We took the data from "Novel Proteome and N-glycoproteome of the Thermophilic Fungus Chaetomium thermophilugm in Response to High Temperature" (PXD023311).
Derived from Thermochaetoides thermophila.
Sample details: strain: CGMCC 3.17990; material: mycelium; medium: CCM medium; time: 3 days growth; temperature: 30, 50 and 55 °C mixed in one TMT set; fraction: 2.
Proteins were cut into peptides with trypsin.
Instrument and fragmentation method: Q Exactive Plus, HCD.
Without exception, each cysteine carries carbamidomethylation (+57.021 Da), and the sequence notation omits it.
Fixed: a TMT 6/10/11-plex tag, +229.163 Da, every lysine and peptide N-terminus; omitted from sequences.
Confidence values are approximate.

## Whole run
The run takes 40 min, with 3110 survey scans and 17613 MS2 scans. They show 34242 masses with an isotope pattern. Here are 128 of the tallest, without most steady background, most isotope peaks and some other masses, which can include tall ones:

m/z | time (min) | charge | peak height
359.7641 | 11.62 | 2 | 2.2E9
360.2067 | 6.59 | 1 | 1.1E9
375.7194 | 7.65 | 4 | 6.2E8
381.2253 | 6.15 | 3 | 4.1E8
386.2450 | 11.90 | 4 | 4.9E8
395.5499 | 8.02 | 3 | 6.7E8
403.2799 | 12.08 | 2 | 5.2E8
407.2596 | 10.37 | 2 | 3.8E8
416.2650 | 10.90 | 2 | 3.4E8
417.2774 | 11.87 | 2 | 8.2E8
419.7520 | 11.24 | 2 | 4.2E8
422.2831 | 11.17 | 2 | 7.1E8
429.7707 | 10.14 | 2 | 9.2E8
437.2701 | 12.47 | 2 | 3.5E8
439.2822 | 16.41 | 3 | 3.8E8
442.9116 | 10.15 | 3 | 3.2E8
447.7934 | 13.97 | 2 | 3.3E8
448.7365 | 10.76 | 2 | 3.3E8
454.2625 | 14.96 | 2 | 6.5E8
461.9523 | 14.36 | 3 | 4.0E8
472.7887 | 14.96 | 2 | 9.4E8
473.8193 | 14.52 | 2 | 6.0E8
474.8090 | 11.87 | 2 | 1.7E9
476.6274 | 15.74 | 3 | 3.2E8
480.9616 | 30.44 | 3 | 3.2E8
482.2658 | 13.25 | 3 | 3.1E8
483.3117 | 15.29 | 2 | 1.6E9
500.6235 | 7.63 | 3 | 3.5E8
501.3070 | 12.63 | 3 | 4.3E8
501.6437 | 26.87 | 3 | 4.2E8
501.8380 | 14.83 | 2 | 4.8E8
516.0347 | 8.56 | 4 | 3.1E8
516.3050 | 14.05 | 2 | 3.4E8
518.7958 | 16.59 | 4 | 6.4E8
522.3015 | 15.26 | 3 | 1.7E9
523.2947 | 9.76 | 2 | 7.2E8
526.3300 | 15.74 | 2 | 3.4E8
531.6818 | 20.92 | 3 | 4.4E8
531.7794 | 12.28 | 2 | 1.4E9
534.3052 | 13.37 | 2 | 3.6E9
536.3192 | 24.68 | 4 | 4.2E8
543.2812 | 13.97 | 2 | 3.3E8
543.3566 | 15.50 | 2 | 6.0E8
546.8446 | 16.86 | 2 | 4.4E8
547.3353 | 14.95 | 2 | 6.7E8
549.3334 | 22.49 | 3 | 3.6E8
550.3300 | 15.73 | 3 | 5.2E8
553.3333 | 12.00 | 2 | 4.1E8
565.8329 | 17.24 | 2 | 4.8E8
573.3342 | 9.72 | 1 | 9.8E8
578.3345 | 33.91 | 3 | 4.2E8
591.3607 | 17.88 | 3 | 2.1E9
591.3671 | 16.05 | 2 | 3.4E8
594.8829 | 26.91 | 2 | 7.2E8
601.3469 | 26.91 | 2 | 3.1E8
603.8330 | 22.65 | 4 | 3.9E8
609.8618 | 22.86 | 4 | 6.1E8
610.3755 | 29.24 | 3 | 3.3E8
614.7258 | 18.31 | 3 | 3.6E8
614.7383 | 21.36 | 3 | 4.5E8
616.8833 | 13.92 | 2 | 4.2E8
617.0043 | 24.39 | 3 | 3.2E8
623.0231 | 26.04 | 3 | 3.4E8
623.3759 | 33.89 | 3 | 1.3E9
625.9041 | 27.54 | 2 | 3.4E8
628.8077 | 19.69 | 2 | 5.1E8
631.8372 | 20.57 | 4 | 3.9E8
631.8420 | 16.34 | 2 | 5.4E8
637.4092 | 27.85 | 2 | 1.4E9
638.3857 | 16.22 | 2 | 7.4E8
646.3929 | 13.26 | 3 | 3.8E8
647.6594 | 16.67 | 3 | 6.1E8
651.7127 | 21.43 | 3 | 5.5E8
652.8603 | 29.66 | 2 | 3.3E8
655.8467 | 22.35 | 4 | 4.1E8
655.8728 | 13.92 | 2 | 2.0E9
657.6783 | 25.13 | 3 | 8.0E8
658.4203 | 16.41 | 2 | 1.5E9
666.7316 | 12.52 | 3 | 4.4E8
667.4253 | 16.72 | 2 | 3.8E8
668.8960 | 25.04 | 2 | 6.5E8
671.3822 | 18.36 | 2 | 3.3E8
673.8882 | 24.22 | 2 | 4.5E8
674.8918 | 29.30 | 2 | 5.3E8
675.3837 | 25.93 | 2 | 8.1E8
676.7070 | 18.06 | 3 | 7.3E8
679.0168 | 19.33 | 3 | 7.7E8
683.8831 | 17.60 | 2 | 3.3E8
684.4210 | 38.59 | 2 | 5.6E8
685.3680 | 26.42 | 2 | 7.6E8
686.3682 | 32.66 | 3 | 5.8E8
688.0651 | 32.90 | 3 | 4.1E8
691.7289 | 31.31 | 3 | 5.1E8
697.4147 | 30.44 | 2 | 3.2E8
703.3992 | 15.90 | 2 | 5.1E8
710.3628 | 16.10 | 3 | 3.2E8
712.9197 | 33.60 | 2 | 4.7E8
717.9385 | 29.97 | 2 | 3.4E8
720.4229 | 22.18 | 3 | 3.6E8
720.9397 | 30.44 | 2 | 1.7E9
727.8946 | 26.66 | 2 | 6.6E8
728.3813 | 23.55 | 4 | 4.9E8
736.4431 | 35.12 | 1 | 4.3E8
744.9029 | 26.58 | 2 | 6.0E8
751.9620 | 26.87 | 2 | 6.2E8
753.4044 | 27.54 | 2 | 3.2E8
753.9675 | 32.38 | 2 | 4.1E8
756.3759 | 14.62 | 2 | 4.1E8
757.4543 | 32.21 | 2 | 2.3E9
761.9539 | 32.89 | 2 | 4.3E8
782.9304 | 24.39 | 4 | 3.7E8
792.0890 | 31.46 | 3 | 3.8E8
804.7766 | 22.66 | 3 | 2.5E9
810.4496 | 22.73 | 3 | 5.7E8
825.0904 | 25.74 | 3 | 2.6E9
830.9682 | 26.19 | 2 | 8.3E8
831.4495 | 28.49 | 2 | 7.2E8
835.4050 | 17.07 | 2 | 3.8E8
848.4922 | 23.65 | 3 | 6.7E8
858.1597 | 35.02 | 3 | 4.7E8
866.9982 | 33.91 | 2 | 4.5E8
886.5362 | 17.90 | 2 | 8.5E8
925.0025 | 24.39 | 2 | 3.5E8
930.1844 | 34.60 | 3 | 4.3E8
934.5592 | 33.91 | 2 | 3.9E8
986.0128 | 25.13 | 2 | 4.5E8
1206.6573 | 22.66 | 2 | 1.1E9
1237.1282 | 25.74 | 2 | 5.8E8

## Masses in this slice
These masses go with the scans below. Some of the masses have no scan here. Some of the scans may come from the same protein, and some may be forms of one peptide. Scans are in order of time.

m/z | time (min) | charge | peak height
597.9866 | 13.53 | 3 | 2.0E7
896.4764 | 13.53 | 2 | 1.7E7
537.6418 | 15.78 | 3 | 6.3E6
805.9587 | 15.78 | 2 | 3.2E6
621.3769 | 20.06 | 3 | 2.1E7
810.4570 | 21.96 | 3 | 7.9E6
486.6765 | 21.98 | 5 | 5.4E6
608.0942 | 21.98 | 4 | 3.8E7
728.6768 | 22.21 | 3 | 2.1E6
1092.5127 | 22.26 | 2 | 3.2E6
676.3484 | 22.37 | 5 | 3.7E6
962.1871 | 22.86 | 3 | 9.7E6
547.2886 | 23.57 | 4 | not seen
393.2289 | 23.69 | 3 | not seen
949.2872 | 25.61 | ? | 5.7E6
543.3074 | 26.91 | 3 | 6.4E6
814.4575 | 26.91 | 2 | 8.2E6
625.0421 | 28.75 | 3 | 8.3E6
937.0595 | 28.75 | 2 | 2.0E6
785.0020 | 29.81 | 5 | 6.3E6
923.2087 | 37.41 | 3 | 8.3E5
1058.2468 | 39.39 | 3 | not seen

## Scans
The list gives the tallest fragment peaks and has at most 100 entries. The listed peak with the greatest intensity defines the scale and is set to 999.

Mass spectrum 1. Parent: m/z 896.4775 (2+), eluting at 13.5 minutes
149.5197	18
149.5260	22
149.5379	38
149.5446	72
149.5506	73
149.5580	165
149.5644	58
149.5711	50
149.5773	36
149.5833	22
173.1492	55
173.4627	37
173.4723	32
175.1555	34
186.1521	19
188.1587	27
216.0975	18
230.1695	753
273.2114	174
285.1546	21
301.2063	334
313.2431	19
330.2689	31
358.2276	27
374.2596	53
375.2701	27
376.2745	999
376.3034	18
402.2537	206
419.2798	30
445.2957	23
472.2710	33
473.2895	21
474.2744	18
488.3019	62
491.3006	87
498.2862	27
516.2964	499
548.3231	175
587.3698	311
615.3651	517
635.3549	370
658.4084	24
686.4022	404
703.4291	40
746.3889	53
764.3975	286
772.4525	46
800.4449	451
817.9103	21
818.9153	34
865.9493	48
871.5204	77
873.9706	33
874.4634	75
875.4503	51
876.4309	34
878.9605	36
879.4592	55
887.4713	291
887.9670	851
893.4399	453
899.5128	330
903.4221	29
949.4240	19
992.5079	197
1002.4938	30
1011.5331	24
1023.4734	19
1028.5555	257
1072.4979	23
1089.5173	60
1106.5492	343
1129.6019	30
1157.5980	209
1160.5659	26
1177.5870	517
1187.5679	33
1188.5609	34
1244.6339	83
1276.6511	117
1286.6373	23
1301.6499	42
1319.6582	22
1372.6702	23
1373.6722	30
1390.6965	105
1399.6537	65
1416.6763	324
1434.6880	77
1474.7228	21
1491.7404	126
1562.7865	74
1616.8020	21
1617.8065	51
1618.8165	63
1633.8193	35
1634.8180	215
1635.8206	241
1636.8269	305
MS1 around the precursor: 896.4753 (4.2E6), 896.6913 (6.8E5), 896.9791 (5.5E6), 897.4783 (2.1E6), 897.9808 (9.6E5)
Sequences that fit: {"ATNVANVEESGDK": "99%"}
Protein: Clathrin heavy chain (CTHT_0072960, G0SHQ1, Chaetomium thermophilum)
Assignments: TN internal at 216.0975 | tag ion at 230.1695 | a1 at 273.2114 | NVA internal at 285.1546 | b1 at 301.2063 | a2 at 374.2596 | y1 at 376.2745 | b2 at 402.2537 | y2-H2O at 473.2895 | y2-NH3 at 474.2744 | a3 at 488.3019 | y2 at 491.3006 | b3-H2O at 498.2862 | b3 at 516.2964 | y3 at 548.3231 | a4 at 587.3698 | b4 at 615.3651 | y4 at 635.3549 | a5 at 658.4084 | b5 at 686.4022 | y5 at 764.3975 | a6 at 772.4525 | b6 at 800.4449 | a7 at 871.5204 | precursor-H2O++ at 887.4713 | precursor-NH3++ at 887.9670 | y6 at 893.4399 | b7 at 899.5128 | y7 at 992.5079 | b8-NH3 at 1011.5331 | b8 at 1028.5555 | y8-NH3 at 1089.5173 | y8 at 1106.5492 | a9 at 1129.6019 | b9 at 1157.5980 | y9-NH3 at 1160.5659 | y9 at 1177.5870 | b10 at 1244.6339 | y10 at 1276.6511 | b11 at 1301.6499 | y11-NH3 at 1373.6722 | y11 at 1390.6965 | b12-NH3 at 1399.6537 | b12 at 1416.6763 | y12-NH3 at 1474.7228 | y12 at 1491.7404

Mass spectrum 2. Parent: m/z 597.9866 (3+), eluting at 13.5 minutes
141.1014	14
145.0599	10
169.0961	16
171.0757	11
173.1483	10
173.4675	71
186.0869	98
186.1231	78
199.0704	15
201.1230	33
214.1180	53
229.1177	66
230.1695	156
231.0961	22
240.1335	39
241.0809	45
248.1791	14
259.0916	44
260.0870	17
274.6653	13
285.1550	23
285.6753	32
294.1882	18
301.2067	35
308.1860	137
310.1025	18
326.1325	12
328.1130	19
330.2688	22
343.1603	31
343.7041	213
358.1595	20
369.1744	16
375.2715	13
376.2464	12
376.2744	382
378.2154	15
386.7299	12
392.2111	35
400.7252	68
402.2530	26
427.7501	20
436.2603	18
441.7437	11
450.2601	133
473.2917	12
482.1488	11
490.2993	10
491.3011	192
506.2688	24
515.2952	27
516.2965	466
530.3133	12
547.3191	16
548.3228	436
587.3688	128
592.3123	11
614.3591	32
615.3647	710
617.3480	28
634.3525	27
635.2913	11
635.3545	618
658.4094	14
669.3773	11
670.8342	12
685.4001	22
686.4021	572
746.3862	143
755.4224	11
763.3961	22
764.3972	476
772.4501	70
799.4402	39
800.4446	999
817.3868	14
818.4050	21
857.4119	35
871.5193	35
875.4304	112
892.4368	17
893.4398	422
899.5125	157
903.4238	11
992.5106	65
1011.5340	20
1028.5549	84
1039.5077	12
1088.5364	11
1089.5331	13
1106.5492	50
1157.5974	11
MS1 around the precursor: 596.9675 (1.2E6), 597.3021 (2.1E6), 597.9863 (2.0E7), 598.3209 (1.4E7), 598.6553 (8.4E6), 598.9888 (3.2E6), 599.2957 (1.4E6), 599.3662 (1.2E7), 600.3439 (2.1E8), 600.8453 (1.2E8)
The same neutral mass as scan 1, in a different charge state and at about the same time. Recurring here: scan 1's y1, y2, y3, y4, y5, y6, y7 and y8.
Sequences that fit: {"ATNVANVEESGDK": "99%"}
Protein: Clathrin heavy chain (CTHT_0072960, G0SHQ1, Chaetomium thermophilum)
Assignments: SG internal at 145.0599 | AN internal at 186.0869 | NV-CO internal at 186.1231 | VE-CO internal at 201.1230 | NV internal at 214.1180 | VE internal at 229.1177 | tag ion at 230.1695 | EE-CO internal at 231.0961 | EE-H2O internal at 241.0809 | EE internal at 259.0916 | SGD internal at 260.0870 | y3++ at 274.6653 | NVA internal at 285.1550 | b1 at 301.2067 | NVE internal at 343.1603 | VEE internal at 358.1595 | y1 at 376.2744 | b2 at 402.2530 | y2-H2O at 473.2917 | y2 at 491.3011 | b3 at 516.2965 | y3-H2O at 530.3133 | y3 at 548.3228 | a4 at 587.3688 | precursor-NH3+++ at 592.3123 | b4 at 615.3647 | y4-H2O at 617.3480 | y4 at 635.3545 | a5 at 658.4094 | b5-NH3 at 669.3773 | b5 at 686.4021 | y5 at 764.3972 | a6 at 772.4501 | b6 at 800.4446 | a7 at 871.5193 | y6-H2O at 875.4304 | y6 at 893.4398 | b7 at 899.5125 | y7 at 992.5106 | b8-NH3 at 1011.5340 | b8 at 1028.5549 | y8-H2O at 1088.5364 | y8-NH3 at 1089.5331 | y8 at 1106.5492 | b9 at 1157.5974

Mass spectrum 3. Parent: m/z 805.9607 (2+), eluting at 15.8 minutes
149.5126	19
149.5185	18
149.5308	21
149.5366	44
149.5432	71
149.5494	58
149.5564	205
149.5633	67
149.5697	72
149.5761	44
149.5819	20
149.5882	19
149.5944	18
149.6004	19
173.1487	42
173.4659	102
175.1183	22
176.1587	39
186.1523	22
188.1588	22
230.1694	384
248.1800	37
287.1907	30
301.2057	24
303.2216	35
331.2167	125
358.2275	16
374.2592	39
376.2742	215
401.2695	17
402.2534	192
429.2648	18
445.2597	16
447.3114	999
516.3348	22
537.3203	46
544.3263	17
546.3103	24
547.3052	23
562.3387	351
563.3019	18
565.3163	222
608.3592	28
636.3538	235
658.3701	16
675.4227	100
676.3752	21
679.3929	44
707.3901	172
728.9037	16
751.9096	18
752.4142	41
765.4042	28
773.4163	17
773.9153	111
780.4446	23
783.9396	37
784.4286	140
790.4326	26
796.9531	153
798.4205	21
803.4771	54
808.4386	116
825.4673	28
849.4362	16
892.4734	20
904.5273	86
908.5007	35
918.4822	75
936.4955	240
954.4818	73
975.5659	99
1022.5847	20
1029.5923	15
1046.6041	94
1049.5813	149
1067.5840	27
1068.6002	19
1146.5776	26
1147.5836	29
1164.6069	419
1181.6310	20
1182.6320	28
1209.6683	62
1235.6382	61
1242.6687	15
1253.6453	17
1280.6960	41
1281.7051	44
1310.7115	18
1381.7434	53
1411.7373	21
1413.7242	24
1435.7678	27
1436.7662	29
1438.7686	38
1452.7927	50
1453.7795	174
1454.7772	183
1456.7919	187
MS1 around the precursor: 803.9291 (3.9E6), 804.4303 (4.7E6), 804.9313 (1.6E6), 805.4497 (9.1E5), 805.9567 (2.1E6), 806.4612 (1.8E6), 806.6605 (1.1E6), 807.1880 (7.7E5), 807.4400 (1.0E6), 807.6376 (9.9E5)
Sequences that fit: {"TAYAATQIN[+0.9840]AK": "99%"}
Protein: serine--tRNA ligase (CTHT_0028030, G0S7G2, Chaetomium thermophilum)
Assignments: tag ion at 230.1694 | a1 at 303.2216 | b1 at 331.2167 | a2 at 374.2592 | y1 at 376.2742 | b2 at 402.2534 | y2 at 447.3114 | a3 at 537.3203 | y3-H2O at 544.3263 | b3-H2O at 547.3052 | y3 at 562.3387 | b3 at 565.3163 | a4 at 608.3592 | b4 at 636.3538 | y4 at 675.4227 | a5 at 679.3929 | b5 at 707.3901 | a6 at 780.4446 | b6-H2O at 790.4326 | precursor-H2O++ at 796.9531 | y5 at 803.4771 | b6 at 808.4386 | y6 at 904.5273 | a7 at 908.5007 | b7-H2O at 918.4822 | b7 at 936.4955 | y7 at 975.5659 | y8 at 1046.6041 | b8 at 1049.5813 | b9-NH3 at 1147.5836 | b9 at 1164.6069 | y9 at 1209.6683 | b10 at 1235.6382 | y10 at 1280.6960 | y10 isotope at 1281.7051

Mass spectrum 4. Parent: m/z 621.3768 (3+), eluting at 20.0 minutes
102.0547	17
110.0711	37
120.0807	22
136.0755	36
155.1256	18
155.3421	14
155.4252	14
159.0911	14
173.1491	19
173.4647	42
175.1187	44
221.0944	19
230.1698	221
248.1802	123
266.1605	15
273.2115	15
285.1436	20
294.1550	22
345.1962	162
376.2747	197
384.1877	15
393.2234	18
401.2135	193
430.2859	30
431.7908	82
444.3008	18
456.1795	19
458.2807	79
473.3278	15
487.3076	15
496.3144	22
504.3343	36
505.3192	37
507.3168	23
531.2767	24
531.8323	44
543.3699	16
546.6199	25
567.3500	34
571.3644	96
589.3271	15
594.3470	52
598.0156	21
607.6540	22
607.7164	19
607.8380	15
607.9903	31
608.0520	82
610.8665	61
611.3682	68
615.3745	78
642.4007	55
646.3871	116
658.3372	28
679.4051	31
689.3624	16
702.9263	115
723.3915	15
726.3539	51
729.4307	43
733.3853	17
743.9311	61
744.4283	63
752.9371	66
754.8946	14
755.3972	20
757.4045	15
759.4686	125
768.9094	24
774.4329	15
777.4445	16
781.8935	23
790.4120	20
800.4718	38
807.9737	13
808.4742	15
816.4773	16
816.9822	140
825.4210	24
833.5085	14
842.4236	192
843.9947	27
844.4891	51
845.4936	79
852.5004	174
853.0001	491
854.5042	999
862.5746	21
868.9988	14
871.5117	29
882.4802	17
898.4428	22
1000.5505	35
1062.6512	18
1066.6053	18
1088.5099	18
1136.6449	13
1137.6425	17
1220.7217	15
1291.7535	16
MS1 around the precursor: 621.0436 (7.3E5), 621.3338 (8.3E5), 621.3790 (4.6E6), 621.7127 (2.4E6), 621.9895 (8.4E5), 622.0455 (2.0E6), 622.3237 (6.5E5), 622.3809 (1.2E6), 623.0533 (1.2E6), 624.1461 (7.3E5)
Sequences that fit: {"DLLASAAEKEK": "99%"}
Protein: serine--tRNA ligase (CTHT_0028030, G0S7G2, Chaetomium thermophilum)
Assignments: E immonium at 102.0547 | tag ion at 230.1698 | b1 at 345.1962 | y1 at 376.2747 | a2 at 430.2859 | y3++ at 431.7908 | b2 at 458.2807 | y2-H2O at 487.3076 | y4++ at 496.3144 | y2 at 505.3192 | y5++ at 531.8323 | a3 at 543.3699 | y6++ at 567.3500 | b3 at 571.3644 | y7++ at 610.8665 | y7++ isotope at 611.3682 | precursor-H2O+++ at 615.3745 | b4 at 642.4007 | y8++ at 646.3871 | b9++ at 679.4051 | y9++ at 702.9263 | b5 at 729.4307 | b10++ at 743.9311 | b10++ isotope at 744.4283 | y10++ at 759.4686 | b6 at 800.4718 | y3 at 862.5746 | b7 at 871.5117 | b8 at 1000.5505 | y5 at 1062.6512 | y7 at 1220.7217 | y8 at 1291.7535

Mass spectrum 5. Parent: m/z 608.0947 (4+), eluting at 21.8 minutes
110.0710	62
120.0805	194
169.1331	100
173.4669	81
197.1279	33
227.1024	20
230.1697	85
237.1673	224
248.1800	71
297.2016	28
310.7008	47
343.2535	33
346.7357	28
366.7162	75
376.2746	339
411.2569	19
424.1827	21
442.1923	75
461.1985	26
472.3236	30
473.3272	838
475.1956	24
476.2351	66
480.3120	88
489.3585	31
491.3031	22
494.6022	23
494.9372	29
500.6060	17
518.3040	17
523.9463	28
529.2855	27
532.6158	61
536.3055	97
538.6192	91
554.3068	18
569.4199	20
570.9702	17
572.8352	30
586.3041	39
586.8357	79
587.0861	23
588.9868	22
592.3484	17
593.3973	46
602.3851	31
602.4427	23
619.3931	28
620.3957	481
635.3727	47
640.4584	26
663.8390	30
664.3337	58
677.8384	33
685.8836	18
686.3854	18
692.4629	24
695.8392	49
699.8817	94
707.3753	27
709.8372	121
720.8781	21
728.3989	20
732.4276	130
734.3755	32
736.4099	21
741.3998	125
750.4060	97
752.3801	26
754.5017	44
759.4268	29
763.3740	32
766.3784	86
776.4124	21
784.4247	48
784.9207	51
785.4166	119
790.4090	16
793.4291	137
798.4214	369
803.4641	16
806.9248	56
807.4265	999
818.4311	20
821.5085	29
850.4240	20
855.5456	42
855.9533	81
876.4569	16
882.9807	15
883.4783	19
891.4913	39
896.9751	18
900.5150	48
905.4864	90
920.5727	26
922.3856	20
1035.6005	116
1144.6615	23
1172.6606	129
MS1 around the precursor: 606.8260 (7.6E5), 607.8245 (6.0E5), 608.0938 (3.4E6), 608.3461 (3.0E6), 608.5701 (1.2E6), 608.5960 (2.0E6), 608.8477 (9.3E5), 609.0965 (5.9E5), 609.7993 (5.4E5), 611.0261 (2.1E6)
Sequences that fit: {"LHIVEVDHPETNPVFPK": "99%"}
Protein: Clathrin heavy chain (CTHT_0072960, G0SHQ1, Chaetomium thermophilum)
Assignments: H immonium at 110.0710 | F immonium at 120.0805 | PV-CO internal at 169.1331 | PV internal at 197.1279 | PE internal at 227.1024 | tag ion at 230.1697 | y2++ at 237.1673 | b3++ at 297.2016 | y3++ at 310.7008 | b1 at 343.2535 | b4++ at 346.7357 | y1 at 376.2746 | b5++ at 411.2569 | PETN internal at 442.1923 | y2 at 473.3272 | b2 at 480.3120 | b11+++ at 500.6060 | b7++ at 518.3040 | b12+++ at 538.6192 | b13+++ at 570.9702 | b8++ at 586.8357 | b3 at 593.3973 | y3-H2O at 602.3851 | y3 at 620.3957 | b4 at 692.4629 | b10++ at 699.8817 | b11-H2O++ at 741.3998 | b11++ at 750.4060 | b12-H2O++ at 798.4214 | b12++ at 807.4265 | b5 at 821.5085 | b13++ at 855.9533 | b14-NH3++ at 896.9751 | b14++ at 905.4864 | b6 at 920.5727 | b7 at 1035.6005 | a8 at 1144.6615 | b8 at 1172.6606

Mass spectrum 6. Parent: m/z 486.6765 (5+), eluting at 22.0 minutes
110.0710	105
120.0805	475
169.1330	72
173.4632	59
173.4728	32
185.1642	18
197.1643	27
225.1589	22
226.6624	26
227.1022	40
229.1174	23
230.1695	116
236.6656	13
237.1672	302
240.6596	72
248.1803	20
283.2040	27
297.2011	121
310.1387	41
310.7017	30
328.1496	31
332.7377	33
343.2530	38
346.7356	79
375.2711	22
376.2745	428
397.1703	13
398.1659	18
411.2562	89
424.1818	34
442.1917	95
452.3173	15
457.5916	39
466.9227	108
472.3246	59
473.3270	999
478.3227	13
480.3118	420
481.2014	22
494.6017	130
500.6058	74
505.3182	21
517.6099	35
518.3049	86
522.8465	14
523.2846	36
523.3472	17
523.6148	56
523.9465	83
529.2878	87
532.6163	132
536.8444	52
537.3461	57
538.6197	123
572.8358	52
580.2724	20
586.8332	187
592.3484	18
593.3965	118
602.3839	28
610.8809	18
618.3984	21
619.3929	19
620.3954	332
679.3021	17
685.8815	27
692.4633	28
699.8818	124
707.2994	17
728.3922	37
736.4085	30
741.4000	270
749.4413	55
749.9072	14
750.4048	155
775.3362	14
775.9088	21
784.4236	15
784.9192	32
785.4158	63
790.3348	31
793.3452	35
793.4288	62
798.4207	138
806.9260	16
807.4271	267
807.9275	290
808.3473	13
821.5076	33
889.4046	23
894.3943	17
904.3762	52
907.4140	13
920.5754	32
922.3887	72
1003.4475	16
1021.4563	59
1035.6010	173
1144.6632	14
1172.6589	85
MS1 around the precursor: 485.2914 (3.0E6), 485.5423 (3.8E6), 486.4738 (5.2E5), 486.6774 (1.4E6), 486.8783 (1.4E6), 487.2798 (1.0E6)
Same neutral mass as scan 5, at another charge and at about the same time. The peaks in common include that scan's b11+++, b12++, b12+++, y1, y2, y2++, y3 and y3++.
Sequences that fit: {"LHIVEVDHPETNPVFPK": "99%"}
Protein: Clathrin heavy chain (CTHT_0072960, G0SHQ1, Chaetomium thermophilum)
Assignments: H immonium at 110.0710 | F immonium at 120.0805 | PE internal at 227.1022 | VE internal at 229.1174 | tag ion at 230.1695 | y2++ at 237.1672 | b2++ at 240.6596 | b3++ at 297.2011 | PET-H2O internal at 310.1387 | y3++ at 310.7017 | PET internal at 328.1496 | b1 at 343.2530 | b4++ at 346.7356 | y1 at 376.2745 | b5++ at 411.2562 | PETN internal at 442.1917 | a2 at 452.3173 | b10+++ at 466.9227 | y2 at 473.3270 | b2 at 480.3118 | EVDH internal at 481.2014 | b11+++ at 500.6058 | b7++ at 518.3049 | b12+++ at 538.6197 | b8++ at 586.8332 | b3 at 593.3965 | y3-H2O at 602.3839 | y3 at 620.3954 | b4 at 692.4633 | b10++ at 699.8818 | b11-H2O++ at 741.4000 | b11++ at 750.4048 | b12-H2O++ at 798.4207 | b12++ at 807.4271 | b12++ isotope at 807.9275 | b5 at 821.5076 | b6 at 920.5754 | b7 at 1035.6010 | a8 at 1144.6632 | b8 at 1172.6589

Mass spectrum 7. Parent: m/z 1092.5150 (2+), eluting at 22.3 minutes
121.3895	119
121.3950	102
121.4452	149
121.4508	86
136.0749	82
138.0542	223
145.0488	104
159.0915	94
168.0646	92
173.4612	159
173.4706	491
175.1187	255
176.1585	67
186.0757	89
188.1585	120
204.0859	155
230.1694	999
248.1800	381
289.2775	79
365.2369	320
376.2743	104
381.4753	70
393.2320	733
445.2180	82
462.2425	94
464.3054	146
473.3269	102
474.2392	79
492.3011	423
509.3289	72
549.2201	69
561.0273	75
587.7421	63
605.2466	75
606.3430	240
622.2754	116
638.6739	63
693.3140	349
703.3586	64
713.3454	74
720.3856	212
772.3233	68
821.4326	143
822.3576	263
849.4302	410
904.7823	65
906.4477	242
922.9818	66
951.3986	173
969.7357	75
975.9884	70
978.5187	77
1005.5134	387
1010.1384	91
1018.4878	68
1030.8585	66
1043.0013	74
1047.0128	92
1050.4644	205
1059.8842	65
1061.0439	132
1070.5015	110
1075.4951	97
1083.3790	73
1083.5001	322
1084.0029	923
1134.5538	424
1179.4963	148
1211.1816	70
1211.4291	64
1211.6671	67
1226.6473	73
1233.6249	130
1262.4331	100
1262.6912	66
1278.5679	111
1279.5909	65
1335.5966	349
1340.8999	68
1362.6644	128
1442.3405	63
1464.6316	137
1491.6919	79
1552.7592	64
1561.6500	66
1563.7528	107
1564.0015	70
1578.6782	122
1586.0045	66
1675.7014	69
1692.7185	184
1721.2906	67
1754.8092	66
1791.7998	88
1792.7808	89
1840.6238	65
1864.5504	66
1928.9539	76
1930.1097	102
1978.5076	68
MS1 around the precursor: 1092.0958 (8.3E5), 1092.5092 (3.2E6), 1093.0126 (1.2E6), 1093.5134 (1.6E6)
Sequences that fit: {"YVNNEGVEVEEACTWR": "99%"}
Protein: Uncharacterized protein (CTHT_0009310, G0S0A3, Chaetomium thermophilum)
Assignments: Y immonium at 136.0749 | W immonium at 159.0915 | y1 at 175.1187 | tag ion at 230.1694 | a1 at 365.2369 | b1 at 393.2320 | y3-NH3 at 445.2180 | y3 at 462.2425 | a2 at 464.3054 | b2 at 492.3011 | y4-NH3 at 605.2466 | b3 at 606.3430 | y4 at 622.2754 | y5 at 693.3140 | b4-NH3 at 703.3586 | b4 at 720.3856 | a5 at 821.4326 | y6 at 822.3576 | b5 at 849.4302 | b6 at 906.4477 | y7 at 951.3986 | b7 at 1005.5134 | y8 at 1050.4644 | precursor-H2O++ at 1083.5001 | precursor-NH3++ at 1084.0029 | b8 at 1134.5538 | y9 at 1179.4963 | b9 at 1233.6249 | y10 at 1278.5679 | y11 at 1335.5966 | b10 at 1362.6644 | y12 at 1464.6316 | b11 at 1491.6919 | y13-NH3 at 1561.6500 | y13 at 1578.6782 | y14-NH3 at 1675.7014 | y14 at 1692.7185 | y15 at 1791.7998

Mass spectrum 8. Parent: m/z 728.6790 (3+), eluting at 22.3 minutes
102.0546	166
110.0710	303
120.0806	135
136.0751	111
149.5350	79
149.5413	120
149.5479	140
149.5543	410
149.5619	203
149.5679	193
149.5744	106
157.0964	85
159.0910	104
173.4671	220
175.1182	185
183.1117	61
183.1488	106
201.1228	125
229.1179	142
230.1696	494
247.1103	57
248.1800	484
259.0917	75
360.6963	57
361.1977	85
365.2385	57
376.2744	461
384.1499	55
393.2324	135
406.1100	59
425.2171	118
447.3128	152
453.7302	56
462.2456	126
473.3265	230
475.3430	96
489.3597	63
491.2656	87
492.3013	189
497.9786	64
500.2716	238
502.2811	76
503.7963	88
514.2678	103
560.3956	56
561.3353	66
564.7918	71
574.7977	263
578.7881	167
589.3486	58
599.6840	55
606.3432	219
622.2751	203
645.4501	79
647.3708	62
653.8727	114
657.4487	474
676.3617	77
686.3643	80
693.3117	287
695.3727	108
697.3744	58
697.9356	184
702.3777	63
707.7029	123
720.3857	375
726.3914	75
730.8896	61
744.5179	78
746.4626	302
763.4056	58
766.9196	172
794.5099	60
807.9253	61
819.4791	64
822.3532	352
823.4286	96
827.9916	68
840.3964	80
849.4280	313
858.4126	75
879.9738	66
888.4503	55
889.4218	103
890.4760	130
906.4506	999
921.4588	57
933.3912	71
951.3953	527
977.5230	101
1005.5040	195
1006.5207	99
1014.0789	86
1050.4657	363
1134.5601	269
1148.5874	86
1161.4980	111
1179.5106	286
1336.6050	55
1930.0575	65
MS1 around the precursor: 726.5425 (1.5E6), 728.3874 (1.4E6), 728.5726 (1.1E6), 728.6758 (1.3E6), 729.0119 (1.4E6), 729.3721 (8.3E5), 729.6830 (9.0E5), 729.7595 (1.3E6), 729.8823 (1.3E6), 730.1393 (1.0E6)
Same neutral mass as scan 7, in a different charge state and at about the same time. The peaks in common include that scan's y1, y3, y4, y5, y6, y7, y8 and y9.
Sequences that fit: {"YVNNEGVEVEEACTWR": "99%"}
Protein: Uncharacterized protein (CTHT_0009310, G0S0A3, Chaetomium thermophilum)
Assignments: E immonium at 102.0546 | Y immonium at 136.0751 | W immonium at 159.0910 | y1 at 175.1182 | tag ion at 230.1696 | y2 at 361.1977 | a1 at 365.2385 | b1 at 393.2324 | y3 at 462.2456 | b2 at 492.3013 | b3 at 606.3432 | y4 at 622.2751 | y5 at 693.3117 | b4-H2O at 702.3777 | b4 at 720.3857 | y6 at 822.3532 | b5 at 849.4280 | b6-NH3 at 889.4218 | b6 at 906.4506 | y7-H2O at 933.3912 | y7 at 951.3953 | y8 at 1050.4657 | b8 at 1134.5601 | y9-H2O at 1161.4980 | y9 at 1179.5106

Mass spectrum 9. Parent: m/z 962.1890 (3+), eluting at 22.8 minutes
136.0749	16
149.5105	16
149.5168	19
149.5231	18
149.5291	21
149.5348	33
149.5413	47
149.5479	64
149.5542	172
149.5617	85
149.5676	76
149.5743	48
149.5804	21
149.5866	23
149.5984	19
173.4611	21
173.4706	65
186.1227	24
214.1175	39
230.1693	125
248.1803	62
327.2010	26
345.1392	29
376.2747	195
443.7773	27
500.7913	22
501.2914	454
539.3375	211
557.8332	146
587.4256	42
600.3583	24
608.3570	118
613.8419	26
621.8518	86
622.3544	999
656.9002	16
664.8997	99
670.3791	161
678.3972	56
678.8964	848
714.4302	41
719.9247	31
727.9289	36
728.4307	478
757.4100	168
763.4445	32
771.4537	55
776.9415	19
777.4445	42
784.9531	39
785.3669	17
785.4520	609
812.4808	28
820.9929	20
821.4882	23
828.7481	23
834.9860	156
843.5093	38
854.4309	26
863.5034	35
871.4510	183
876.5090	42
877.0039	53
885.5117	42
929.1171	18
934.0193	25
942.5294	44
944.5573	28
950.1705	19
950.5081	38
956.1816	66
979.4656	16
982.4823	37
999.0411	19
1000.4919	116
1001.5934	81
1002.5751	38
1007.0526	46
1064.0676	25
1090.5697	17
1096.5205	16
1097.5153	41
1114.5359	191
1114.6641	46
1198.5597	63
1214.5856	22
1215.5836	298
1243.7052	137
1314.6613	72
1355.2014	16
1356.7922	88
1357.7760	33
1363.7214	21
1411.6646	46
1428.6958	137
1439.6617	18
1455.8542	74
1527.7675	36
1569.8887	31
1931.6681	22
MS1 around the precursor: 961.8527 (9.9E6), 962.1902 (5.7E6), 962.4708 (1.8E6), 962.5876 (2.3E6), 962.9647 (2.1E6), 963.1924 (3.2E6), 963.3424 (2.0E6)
Sequences that fit: {"KGQNDLELVNVTNENSMYK selected as M+1": "99%"}
Protein: Clathrin heavy chain (CTHT_0072960, G0SHQ1, Chaetomium thermophilum)
Assignments: Y immonium at 136.0749 | VN-CO internal at 186.1227 | VN internal at 214.1175 | tag ion at 230.1693 | LVN internal at 327.2010 | TNE internal at 345.1392 | y1 at 376.2747 | b4++ at 443.7773 | b5++ at 501.2914 | y2 at 539.3375 | b6++ at 557.8332 | b1 at 587.4256 | b7-NH3++ at 613.8419 | b7++ at 622.3544 | y3 at 670.3791 | b8++ at 678.8964 | b9-NH3++ at 719.9247 | b9++ at 728.4307 | y4 at 757.4100 | b10-NH3++ at 776.9415 | b10-NH3++ isotope at 777.4445 | b10++ at 785.4520 | b11++ at 834.9860 | y5-NH3 at 854.4309 | y5 at 871.4510 | b12-H2O++ at 876.5090 | b12-NH3++ at 877.0039 | b12++ at 885.5117 | b13-NH3++ at 934.0193 | b13++ at 942.5294 | precursor-NH3+++ at 956.1816 | y6-H2O at 982.4823 | y6 at 1000.4919 | b14++ at 1007.0526 | b15++ at 1064.0676 | y7-H2O at 1096.5205 | y7-NH3 at 1097.5153 | y7 at 1114.5359 | b6 at 1114.6641 | y8-NH3 at 1198.5597 | y8 at 1215.5836 | b7 at 1243.7052 | y9 at 1314.6613 | b8 at 1356.7922 | y10-NH3 at 1411.6646 | y10 at 1428.6958 | b9 at 1455.8542 | y11 at 1527.7675 | b10 at 1569.8887

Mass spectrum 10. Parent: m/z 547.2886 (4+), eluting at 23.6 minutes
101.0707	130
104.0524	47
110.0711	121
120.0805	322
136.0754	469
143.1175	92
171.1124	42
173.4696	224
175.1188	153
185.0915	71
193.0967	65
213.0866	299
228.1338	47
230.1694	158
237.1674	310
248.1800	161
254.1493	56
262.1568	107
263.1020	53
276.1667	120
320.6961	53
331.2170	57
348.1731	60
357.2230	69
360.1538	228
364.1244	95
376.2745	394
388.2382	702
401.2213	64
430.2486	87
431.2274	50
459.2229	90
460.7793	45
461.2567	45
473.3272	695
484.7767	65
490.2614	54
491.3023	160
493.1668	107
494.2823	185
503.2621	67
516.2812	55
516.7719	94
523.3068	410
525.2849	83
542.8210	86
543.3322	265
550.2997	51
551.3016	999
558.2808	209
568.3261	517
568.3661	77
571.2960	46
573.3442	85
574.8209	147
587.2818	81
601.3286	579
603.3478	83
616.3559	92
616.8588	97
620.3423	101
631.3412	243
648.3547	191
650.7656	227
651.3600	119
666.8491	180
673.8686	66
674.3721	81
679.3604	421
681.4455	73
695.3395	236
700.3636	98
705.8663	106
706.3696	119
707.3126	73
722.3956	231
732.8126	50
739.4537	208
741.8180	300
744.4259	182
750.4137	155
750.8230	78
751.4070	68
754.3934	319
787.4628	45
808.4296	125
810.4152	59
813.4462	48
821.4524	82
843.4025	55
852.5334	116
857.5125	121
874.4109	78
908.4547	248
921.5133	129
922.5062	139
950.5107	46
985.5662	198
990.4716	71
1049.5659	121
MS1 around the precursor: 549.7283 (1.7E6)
Sequences that fit: {"TGYQPDFVQLLHHM[+15.9949]VR": "99%"}
Protein: Clathrin heavy chain (CTHT_0072960, G0SHQ1, Chaetomium thermophilum)
Assignments: Q immonium at 101.0707 | M immonium at 104.0524 | H immonium at 110.0711 | F immonium at 120.0805 | Y immonium at 136.0754 | y1 at 175.1188 | tag ion at 230.1694 | b1 at 331.2170 | y5++ at 348.1731 | y3-CH4SO at 357.2230 | PDF internal at 360.1538 | b2 at 388.2382 | PDFV internal at 459.2229 | y7++ at 461.2567 | y4-CH4SO at 494.2823 | y12+++ at 503.2621 | y8-NH3++ at 516.7719 | a3 at 523.3068 | y8++ at 525.2849 | y9-CH4SO++ at 542.8210 | b3 at 551.3016 | y4 at 558.2808 | y9++ at 574.8209 | PDFVQ internal at 587.2818 | y10-CH4SO++ at 616.3559 | y10-CH4SO++ isotope at 616.8588 | y5-CH4SO at 631.3412 | y10++ at 648.3547 | y11-CH4SO++ at 673.8686 | y11-CH4SO++ isotope at 674.3721 | b4 at 679.3604 | y5 at 695.3395 | PDFVQL internal at 700.3636 | y11++ at 705.8663 | y11++ isotope at 706.3696 | y12-CH4SO++ at 722.3956 | y6-CH4SO at 744.4259 | y12++ at 754.3934 | y6 at 808.4296 | y7-CH4SO at 857.5125 | b6-NH3 at 874.4109 | y7 at 921.5133 | y8-CH4SO at 985.5662 | y8 at 1049.5659

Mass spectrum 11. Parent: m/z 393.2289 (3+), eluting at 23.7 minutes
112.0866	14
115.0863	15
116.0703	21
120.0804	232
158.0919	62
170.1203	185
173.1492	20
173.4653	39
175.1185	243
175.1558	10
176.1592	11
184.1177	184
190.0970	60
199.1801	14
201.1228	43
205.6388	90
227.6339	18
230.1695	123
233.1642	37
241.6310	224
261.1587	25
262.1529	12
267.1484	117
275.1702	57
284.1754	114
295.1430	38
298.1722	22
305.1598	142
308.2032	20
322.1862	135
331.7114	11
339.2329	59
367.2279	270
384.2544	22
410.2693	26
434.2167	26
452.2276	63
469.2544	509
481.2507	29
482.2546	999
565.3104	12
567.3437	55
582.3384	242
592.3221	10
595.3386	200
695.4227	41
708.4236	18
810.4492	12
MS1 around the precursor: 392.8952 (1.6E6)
Sequences that fit: {"HDLIFFR selected as M+1": "85%", "HDLLFFR selected as M+1": "15%"}
The sequence fits with Ile and with Leu.
Protein: Clathrin heavy chain (CTHT_0072960, G0SHQ1, Chaetomium thermophilum)
Assignments, assuming the first: R-NH3 immonium at 112.0866 | F immonium at 120.0804 | y1-NH3 at 158.0919 | y1 at 175.1185 | b1++ at 184.1177 | tag ion at 230.1695 | IF-CO internal at 233.1642 | b2++ at 241.6310 | IF internal at 261.1587 | FF-CO internal at 267.1484 | FF internal at 295.1430 | b3++ at 298.1722 | y2-NH3 at 305.1598 | y2 at 322.1862 | a1 at 339.2329 | b1 at 367.2279 | y3-NH3 at 452.2276 | y3 at 469.2544 | b2 at 482.2546 | y4-NH3 at 565.3104 | a3 at 567.3437 | y4 at 582.3384 | b3 at 595.3386 | y5 at 695.4227 | b4 at 708.4236 | y6 at 810.4492

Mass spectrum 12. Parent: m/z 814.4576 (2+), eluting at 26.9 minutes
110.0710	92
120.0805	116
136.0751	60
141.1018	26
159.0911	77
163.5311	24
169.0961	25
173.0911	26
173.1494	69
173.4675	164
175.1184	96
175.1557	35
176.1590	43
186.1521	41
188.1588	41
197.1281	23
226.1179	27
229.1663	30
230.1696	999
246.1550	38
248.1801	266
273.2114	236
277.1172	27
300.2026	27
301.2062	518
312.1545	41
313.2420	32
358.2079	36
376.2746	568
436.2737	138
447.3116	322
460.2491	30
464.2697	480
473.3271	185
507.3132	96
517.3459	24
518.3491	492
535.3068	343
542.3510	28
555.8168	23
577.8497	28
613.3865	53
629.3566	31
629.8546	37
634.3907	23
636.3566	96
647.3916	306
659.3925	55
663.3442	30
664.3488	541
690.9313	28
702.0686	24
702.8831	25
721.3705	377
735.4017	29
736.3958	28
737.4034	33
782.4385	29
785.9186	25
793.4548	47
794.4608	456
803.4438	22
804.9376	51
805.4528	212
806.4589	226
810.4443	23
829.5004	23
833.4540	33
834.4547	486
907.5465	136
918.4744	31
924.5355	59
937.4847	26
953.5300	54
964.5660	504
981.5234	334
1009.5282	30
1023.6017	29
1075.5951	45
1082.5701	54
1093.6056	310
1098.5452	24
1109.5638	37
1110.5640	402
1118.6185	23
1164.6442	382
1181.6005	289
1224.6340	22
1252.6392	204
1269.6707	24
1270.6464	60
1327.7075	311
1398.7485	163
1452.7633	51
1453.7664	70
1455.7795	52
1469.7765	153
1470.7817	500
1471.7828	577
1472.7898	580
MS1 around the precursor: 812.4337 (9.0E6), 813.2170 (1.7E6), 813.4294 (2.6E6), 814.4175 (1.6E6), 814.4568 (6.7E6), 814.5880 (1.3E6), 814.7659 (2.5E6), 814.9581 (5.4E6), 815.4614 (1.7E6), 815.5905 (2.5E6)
Sequences that fit: {"AYAEGLFEAAK": "99%"}
Protein: Clathrin heavy chain (CTHT_0072960, G0SHQ1, Chaetomium thermophilum)
Assignments: F immonium at 120.0805 | Y immonium at 136.0751 | tag ion at 230.1696 | a1 at 273.2114 | FE internal at 277.1172 | b1 at 301.2062 | y1 at 376.2746 | a2 at 436.2737 | y2 at 447.3116 | b2 at 464.2697 | a3 at 507.3132 | y3 at 518.3491 | b3 at 535.3068 | a4 at 636.3566 | y4 at 647.3916 | b4 at 664.3488 | b5 at 721.3705 | y5 at 794.4608 | precursor-H2O++ at 805.4528 | a6 at 806.4589 | b6 at 834.4547 | y6 at 907.5465 | a7 at 953.5300 | y7 at 964.5660 | b7 at 981.5234 | y8-H2O at 1075.5951 | a8 at 1082.5701 | y8 at 1093.6056 | b8 at 1110.5640 | y9 at 1164.6442 | b9 at 1181.6005 | b10 at 1252.6392 | y10 at 1327.7075

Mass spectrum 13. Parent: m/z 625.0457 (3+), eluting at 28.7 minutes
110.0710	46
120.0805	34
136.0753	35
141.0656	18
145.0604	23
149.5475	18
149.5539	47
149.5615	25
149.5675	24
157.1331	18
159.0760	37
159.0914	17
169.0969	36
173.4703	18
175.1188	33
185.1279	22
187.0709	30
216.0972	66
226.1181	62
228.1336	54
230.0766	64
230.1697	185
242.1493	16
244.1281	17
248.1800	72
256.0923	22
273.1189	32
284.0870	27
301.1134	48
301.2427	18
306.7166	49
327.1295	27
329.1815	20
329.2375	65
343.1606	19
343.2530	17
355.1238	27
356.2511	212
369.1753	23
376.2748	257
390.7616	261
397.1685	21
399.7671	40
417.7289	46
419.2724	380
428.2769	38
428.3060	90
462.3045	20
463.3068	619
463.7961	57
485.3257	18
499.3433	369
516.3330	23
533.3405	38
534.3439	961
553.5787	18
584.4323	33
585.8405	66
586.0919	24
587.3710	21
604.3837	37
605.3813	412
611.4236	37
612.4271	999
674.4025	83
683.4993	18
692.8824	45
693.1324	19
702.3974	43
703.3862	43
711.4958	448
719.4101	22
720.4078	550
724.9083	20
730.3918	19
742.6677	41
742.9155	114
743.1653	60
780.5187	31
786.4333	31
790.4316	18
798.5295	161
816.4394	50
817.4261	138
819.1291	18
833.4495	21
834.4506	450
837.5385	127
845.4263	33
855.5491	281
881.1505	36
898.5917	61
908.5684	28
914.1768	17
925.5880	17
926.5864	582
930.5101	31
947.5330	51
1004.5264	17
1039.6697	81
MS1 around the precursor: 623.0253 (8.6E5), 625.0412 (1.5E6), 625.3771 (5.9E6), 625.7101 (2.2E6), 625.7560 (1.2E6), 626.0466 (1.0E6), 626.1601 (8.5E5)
Sequences that fit: {"VVAIVSGALNN[+0.9840]AASK": "99%"}
Protein: serine--tRNA ligase (CTHT_0028030, G0S7G2, Chaetomium thermophilum)
Assignments: AS-H2O internal at 141.0656 | SG internal at 145.0604 | AI-CO internal at 157.1331 | AS internal at 159.0760 | AI internal at 185.1279 | N[+0.9840]A internal at 187.0709 | SGA internal at 216.0972 | VSG-H2O internal at 226.1181 | LN internal at 228.1336 | NN[+0.9840] internal at 230.0766 | tag ion at 230.1697 | GAL internal at 242.1493 | VSG internal at 244.1281 | NN[+0.9840]A internal at 301.1134 | a1 at 301.2427 | SGAL internal at 329.1815 | b1 at 329.2375 | LNN[+0.9840] internal at 343.1606 | y1 at 376.2748 | y6++ at 417.7289 | b2 at 428.3060 | y2 at 463.3068 | b3 at 499.3433 | y3-H2O at 516.3330 | y3 at 534.3439 | a4 at 584.4323 | y4-H2O at 587.3710 | y4 at 605.3813 | b4 at 612.4271 | a5 at 683.4993 | y5-H2O at 702.3974 | y5-NH3 at 703.3862 | b5 at 711.4958 | y5 at 720.4078 | b6-H2O at 780.5187 | b6 at 798.5295 | y6-H2O at 816.4394 | y6-NH3 at 817.4261 | y6 at 834.4506 | b7-H2O at 837.5385 | b7 at 855.5491 | a8 at 898.5917 | b8-H2O at 908.5684 | b8 at 926.5864 | y7-NH3 at 930.5101 | y7 at 947.5330 | b9 at 1039.6697

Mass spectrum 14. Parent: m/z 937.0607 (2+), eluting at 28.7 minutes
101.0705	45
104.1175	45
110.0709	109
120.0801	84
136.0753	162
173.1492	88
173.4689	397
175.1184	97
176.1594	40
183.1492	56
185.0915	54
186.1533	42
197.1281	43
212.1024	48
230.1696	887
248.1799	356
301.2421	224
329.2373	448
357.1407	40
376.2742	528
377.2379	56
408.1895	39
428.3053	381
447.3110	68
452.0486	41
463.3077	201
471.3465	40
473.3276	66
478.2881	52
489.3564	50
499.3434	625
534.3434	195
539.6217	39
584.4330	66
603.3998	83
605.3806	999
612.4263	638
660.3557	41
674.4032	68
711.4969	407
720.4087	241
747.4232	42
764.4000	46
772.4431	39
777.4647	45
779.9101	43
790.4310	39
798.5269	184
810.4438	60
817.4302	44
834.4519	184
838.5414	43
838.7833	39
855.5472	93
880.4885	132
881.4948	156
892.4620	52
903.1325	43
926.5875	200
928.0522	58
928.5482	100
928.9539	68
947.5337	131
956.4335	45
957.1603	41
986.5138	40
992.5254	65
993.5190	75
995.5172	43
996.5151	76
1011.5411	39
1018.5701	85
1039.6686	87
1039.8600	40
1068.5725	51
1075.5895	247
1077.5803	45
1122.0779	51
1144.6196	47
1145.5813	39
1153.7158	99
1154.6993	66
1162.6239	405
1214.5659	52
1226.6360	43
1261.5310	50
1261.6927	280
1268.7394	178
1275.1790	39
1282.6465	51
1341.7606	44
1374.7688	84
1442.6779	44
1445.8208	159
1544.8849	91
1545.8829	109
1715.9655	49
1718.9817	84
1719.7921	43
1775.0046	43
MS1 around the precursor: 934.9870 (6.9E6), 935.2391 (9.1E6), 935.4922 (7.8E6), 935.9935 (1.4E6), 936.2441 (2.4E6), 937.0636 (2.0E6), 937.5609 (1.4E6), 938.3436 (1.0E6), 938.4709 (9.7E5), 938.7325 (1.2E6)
Same neutral mass as scan 13, at another charge and at about the same time. The peaks in common include that scan's b9, y1, y2, y3, y4, y5, y6 and y7.
Sequences that fit: {"VVAIVSGALNN[+0.9840]AASK": "99%"}
Protein: serine--tRNA ligase (CTHT_0028030, G0S7G2, Chaetomium thermophilum)
Assignments: tag ion at 230.1696 | a1 at 301.2421 | b1 at 329.2373 | y1 at 376.2742 | b2 at 428.3053 | y2 at 463.3077 | a3 at 471.3465 | b3 at 499.3434 | y3 at 534.3434 | a4 at 584.4330 | y4 at 605.3806 | b4 at 612.4263 | b5 at 711.4969 | y5 at 720.4087 | b6 at 798.5269 | y6-NH3 at 817.4302 | y6 at 834.4519 | b7 at 855.5472 | b8 at 926.5875 | precursor-H2O++ at 928.0522 | precursor-NH3++ at 928.5482 | y7 at 947.5337 | y8 at 1018.5701 | b9 at 1039.6686 | y9 at 1075.5895 | y10-H2O at 1144.6196 | b10 at 1153.7158 | y10 at 1162.6239 | y11 at 1261.6927 | b11 at 1268.7394 | y12 at 1374.7688 | y13 at 1445.8208 | y14 at 1544.8849 | y14 isotope at 1545.8829

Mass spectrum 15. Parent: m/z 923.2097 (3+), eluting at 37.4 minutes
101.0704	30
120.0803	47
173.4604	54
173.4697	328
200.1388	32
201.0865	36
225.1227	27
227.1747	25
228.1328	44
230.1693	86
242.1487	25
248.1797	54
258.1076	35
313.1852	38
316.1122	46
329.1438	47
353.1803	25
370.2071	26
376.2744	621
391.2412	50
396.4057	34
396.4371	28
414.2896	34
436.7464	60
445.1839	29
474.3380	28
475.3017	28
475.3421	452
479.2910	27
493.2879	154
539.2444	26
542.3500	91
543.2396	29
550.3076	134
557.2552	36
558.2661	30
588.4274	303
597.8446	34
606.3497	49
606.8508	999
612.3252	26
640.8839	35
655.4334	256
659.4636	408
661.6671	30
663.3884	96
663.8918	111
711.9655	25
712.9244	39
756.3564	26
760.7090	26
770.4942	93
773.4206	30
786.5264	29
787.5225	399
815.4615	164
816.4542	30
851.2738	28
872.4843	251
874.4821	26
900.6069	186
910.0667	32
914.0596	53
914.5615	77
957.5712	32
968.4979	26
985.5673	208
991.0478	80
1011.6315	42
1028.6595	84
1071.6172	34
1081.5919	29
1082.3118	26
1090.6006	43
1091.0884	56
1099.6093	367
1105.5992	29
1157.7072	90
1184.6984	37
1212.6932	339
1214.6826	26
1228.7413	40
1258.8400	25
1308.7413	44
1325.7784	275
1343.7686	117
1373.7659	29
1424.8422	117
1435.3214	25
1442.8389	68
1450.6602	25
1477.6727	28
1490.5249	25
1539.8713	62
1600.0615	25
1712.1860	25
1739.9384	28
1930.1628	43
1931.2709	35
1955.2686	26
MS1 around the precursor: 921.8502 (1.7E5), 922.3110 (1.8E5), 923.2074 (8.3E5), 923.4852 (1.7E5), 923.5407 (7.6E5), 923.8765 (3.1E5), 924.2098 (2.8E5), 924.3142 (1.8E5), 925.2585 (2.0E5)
Sequences that fit: {"LAQICGLNLIVDAEQLQALVK": "99%"}
Protein: Clathrin heavy chain (CTHT_0072960, G0SHQ1, Chaetomium thermophilum)
Assignments: Q immonium at 101.0704 | LN-CO internal at 200.1388 | AE internal at 201.0865 | LI internal at 227.1747 | LN internal at 228.1328 | tag ion at 230.1693 | QI internal at 242.1487 | EQ internal at 258.1076 | AQI internal at 313.1852 | DAE internal at 316.1122 | AEQ internal at 329.1438 | QLQ internal at 370.2071 | y1 at 376.2744 | b2 at 414.2896 | CGLN internal at 445.1839 | y2 at 475.3421 | b3 at 542.3500 | y3 at 588.4274 | b4 at 655.4334 | y4 at 659.4636 | y10-H2O++ at 663.3884 | y10-H2O++ isotope at 663.8918 | y5-NH3 at 770.4942 | y5 at 787.5225 | b5 at 815.4615 | b6 at 872.4843 | y6 at 900.6069 | a7 at 957.5712 | b7 at 985.5673 | y7-NH3 at 1011.6315 | y7 at 1028.6595 | a8 at 1071.6172 | b8-H2O at 1081.5919 | b8 at 1099.6093 | y8 at 1157.7072 | a9 at 1184.6984 | b9 at 1212.6932 | y9 at 1228.7413 | b10-NH3 at 1308.7413 | b10 at 1325.7784 | y10 at 1343.7686 | b11 at 1424.8422 | y11 at 1442.8389 | b12 at 1539.8713 | b14 at 1739.9384

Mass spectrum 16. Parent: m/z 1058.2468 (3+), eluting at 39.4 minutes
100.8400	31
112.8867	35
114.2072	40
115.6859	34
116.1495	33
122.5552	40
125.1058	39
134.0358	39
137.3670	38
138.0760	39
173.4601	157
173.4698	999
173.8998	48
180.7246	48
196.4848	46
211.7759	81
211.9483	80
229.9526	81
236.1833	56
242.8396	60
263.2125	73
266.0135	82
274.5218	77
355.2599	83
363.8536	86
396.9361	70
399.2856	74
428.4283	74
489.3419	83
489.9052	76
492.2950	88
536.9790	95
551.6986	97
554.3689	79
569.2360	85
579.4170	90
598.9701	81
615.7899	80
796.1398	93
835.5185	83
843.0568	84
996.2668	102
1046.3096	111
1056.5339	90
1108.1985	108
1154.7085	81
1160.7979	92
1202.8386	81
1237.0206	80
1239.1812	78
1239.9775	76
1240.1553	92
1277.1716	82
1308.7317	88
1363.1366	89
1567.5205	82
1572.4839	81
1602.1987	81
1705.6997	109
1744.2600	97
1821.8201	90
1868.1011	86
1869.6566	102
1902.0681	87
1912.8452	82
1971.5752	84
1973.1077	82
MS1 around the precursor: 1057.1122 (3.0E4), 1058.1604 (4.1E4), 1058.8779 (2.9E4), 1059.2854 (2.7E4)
Sequences that fit: no confident match

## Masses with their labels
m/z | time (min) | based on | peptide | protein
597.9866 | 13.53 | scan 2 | ATNVANVEESGDK | Clathrin heavy chain (G0SHQ1)
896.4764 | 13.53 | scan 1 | ATNVANVEESGDK | Clathrin heavy chain (G0SHQ1)
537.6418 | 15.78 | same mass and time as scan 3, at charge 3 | TAYAATQIN[+0.9840]AK | serine--tRNA ligase (G0S7G2)
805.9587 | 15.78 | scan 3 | TAYAATQIN[+0.9840]AK | serine--tRNA ligase (G0S7G2)
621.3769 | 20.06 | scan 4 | DLLASAAEKEK | serine--tRNA ligase (G0S7G2)
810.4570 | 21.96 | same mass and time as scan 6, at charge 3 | LHIVEVDHPETNPVFPK | Clathrin heavy chain (G0SHQ1)
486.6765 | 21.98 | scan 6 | LHIVEVDHPETNPVFPK | Clathrin heavy chain (G0SHQ1)
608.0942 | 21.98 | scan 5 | LHIVEVDHPETNPVFPK | Clathrin heavy chain (G0SHQ1)
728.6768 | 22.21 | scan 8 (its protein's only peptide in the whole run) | YVNNEGVEVEEACTWR | Uncharacterized protein (G0S0A3) (rests on one peptide)
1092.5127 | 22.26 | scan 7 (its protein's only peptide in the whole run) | YVNNEGVEVEEACTWR | Uncharacterized protein (G0S0A3) (rests on one peptide)
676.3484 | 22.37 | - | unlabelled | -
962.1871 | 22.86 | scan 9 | KGQNDLELVNVTNENSMYK selected as M+1 | Clathrin heavy chain (G0SHQ1)
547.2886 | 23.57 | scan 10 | TGYQPDFVQLLHHM[+15.9949]VR | Clathrin heavy chain (G0SHQ1)
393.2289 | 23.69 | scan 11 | HDLIFFR selected as M+1 | Clathrin heavy chain (G0SHQ1)
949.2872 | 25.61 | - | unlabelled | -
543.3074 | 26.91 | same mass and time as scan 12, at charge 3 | AYAEGLFEAAK | Clathrin heavy chain (G0SHQ1)
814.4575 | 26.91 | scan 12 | AYAEGLFEAAK | Clathrin heavy chain (G0SHQ1)
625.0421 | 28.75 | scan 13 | VVAIVSGALNN[+0.9840]AASK | serine--tRNA ligase (G0S7G2)
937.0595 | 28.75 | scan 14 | VVAIVSGALNN[+0.9840]AASK | serine--tRNA ligase (G0S7G2)
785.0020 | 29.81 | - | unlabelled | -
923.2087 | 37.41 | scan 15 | LAQICGLNLIVDAEQLQALVK | Clathrin heavy chain (G0SHQ1)
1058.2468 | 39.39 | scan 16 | unlabelled | -

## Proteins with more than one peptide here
- Scans 1, 2, 5, 6, 9, 10, 11, 12 and 15: 7 peptides of Clathrin heavy chain (CTHT_0072960, G0SHQ1, Chaetomium thermophilum). These scans cover residues 233-249, 511-526, 931-949, 1200-1223, 1276-1296 and 1510-1516 of its 1682 residues.
- Scans 3, 4, 13 and 14: 3 peptides of serine--tRNA ligase (CTHT_0028030, G0S7G2, Chaetomium thermophilum). These scans cover residues 45-55, 79-89 and 316-330 of its 439 residues.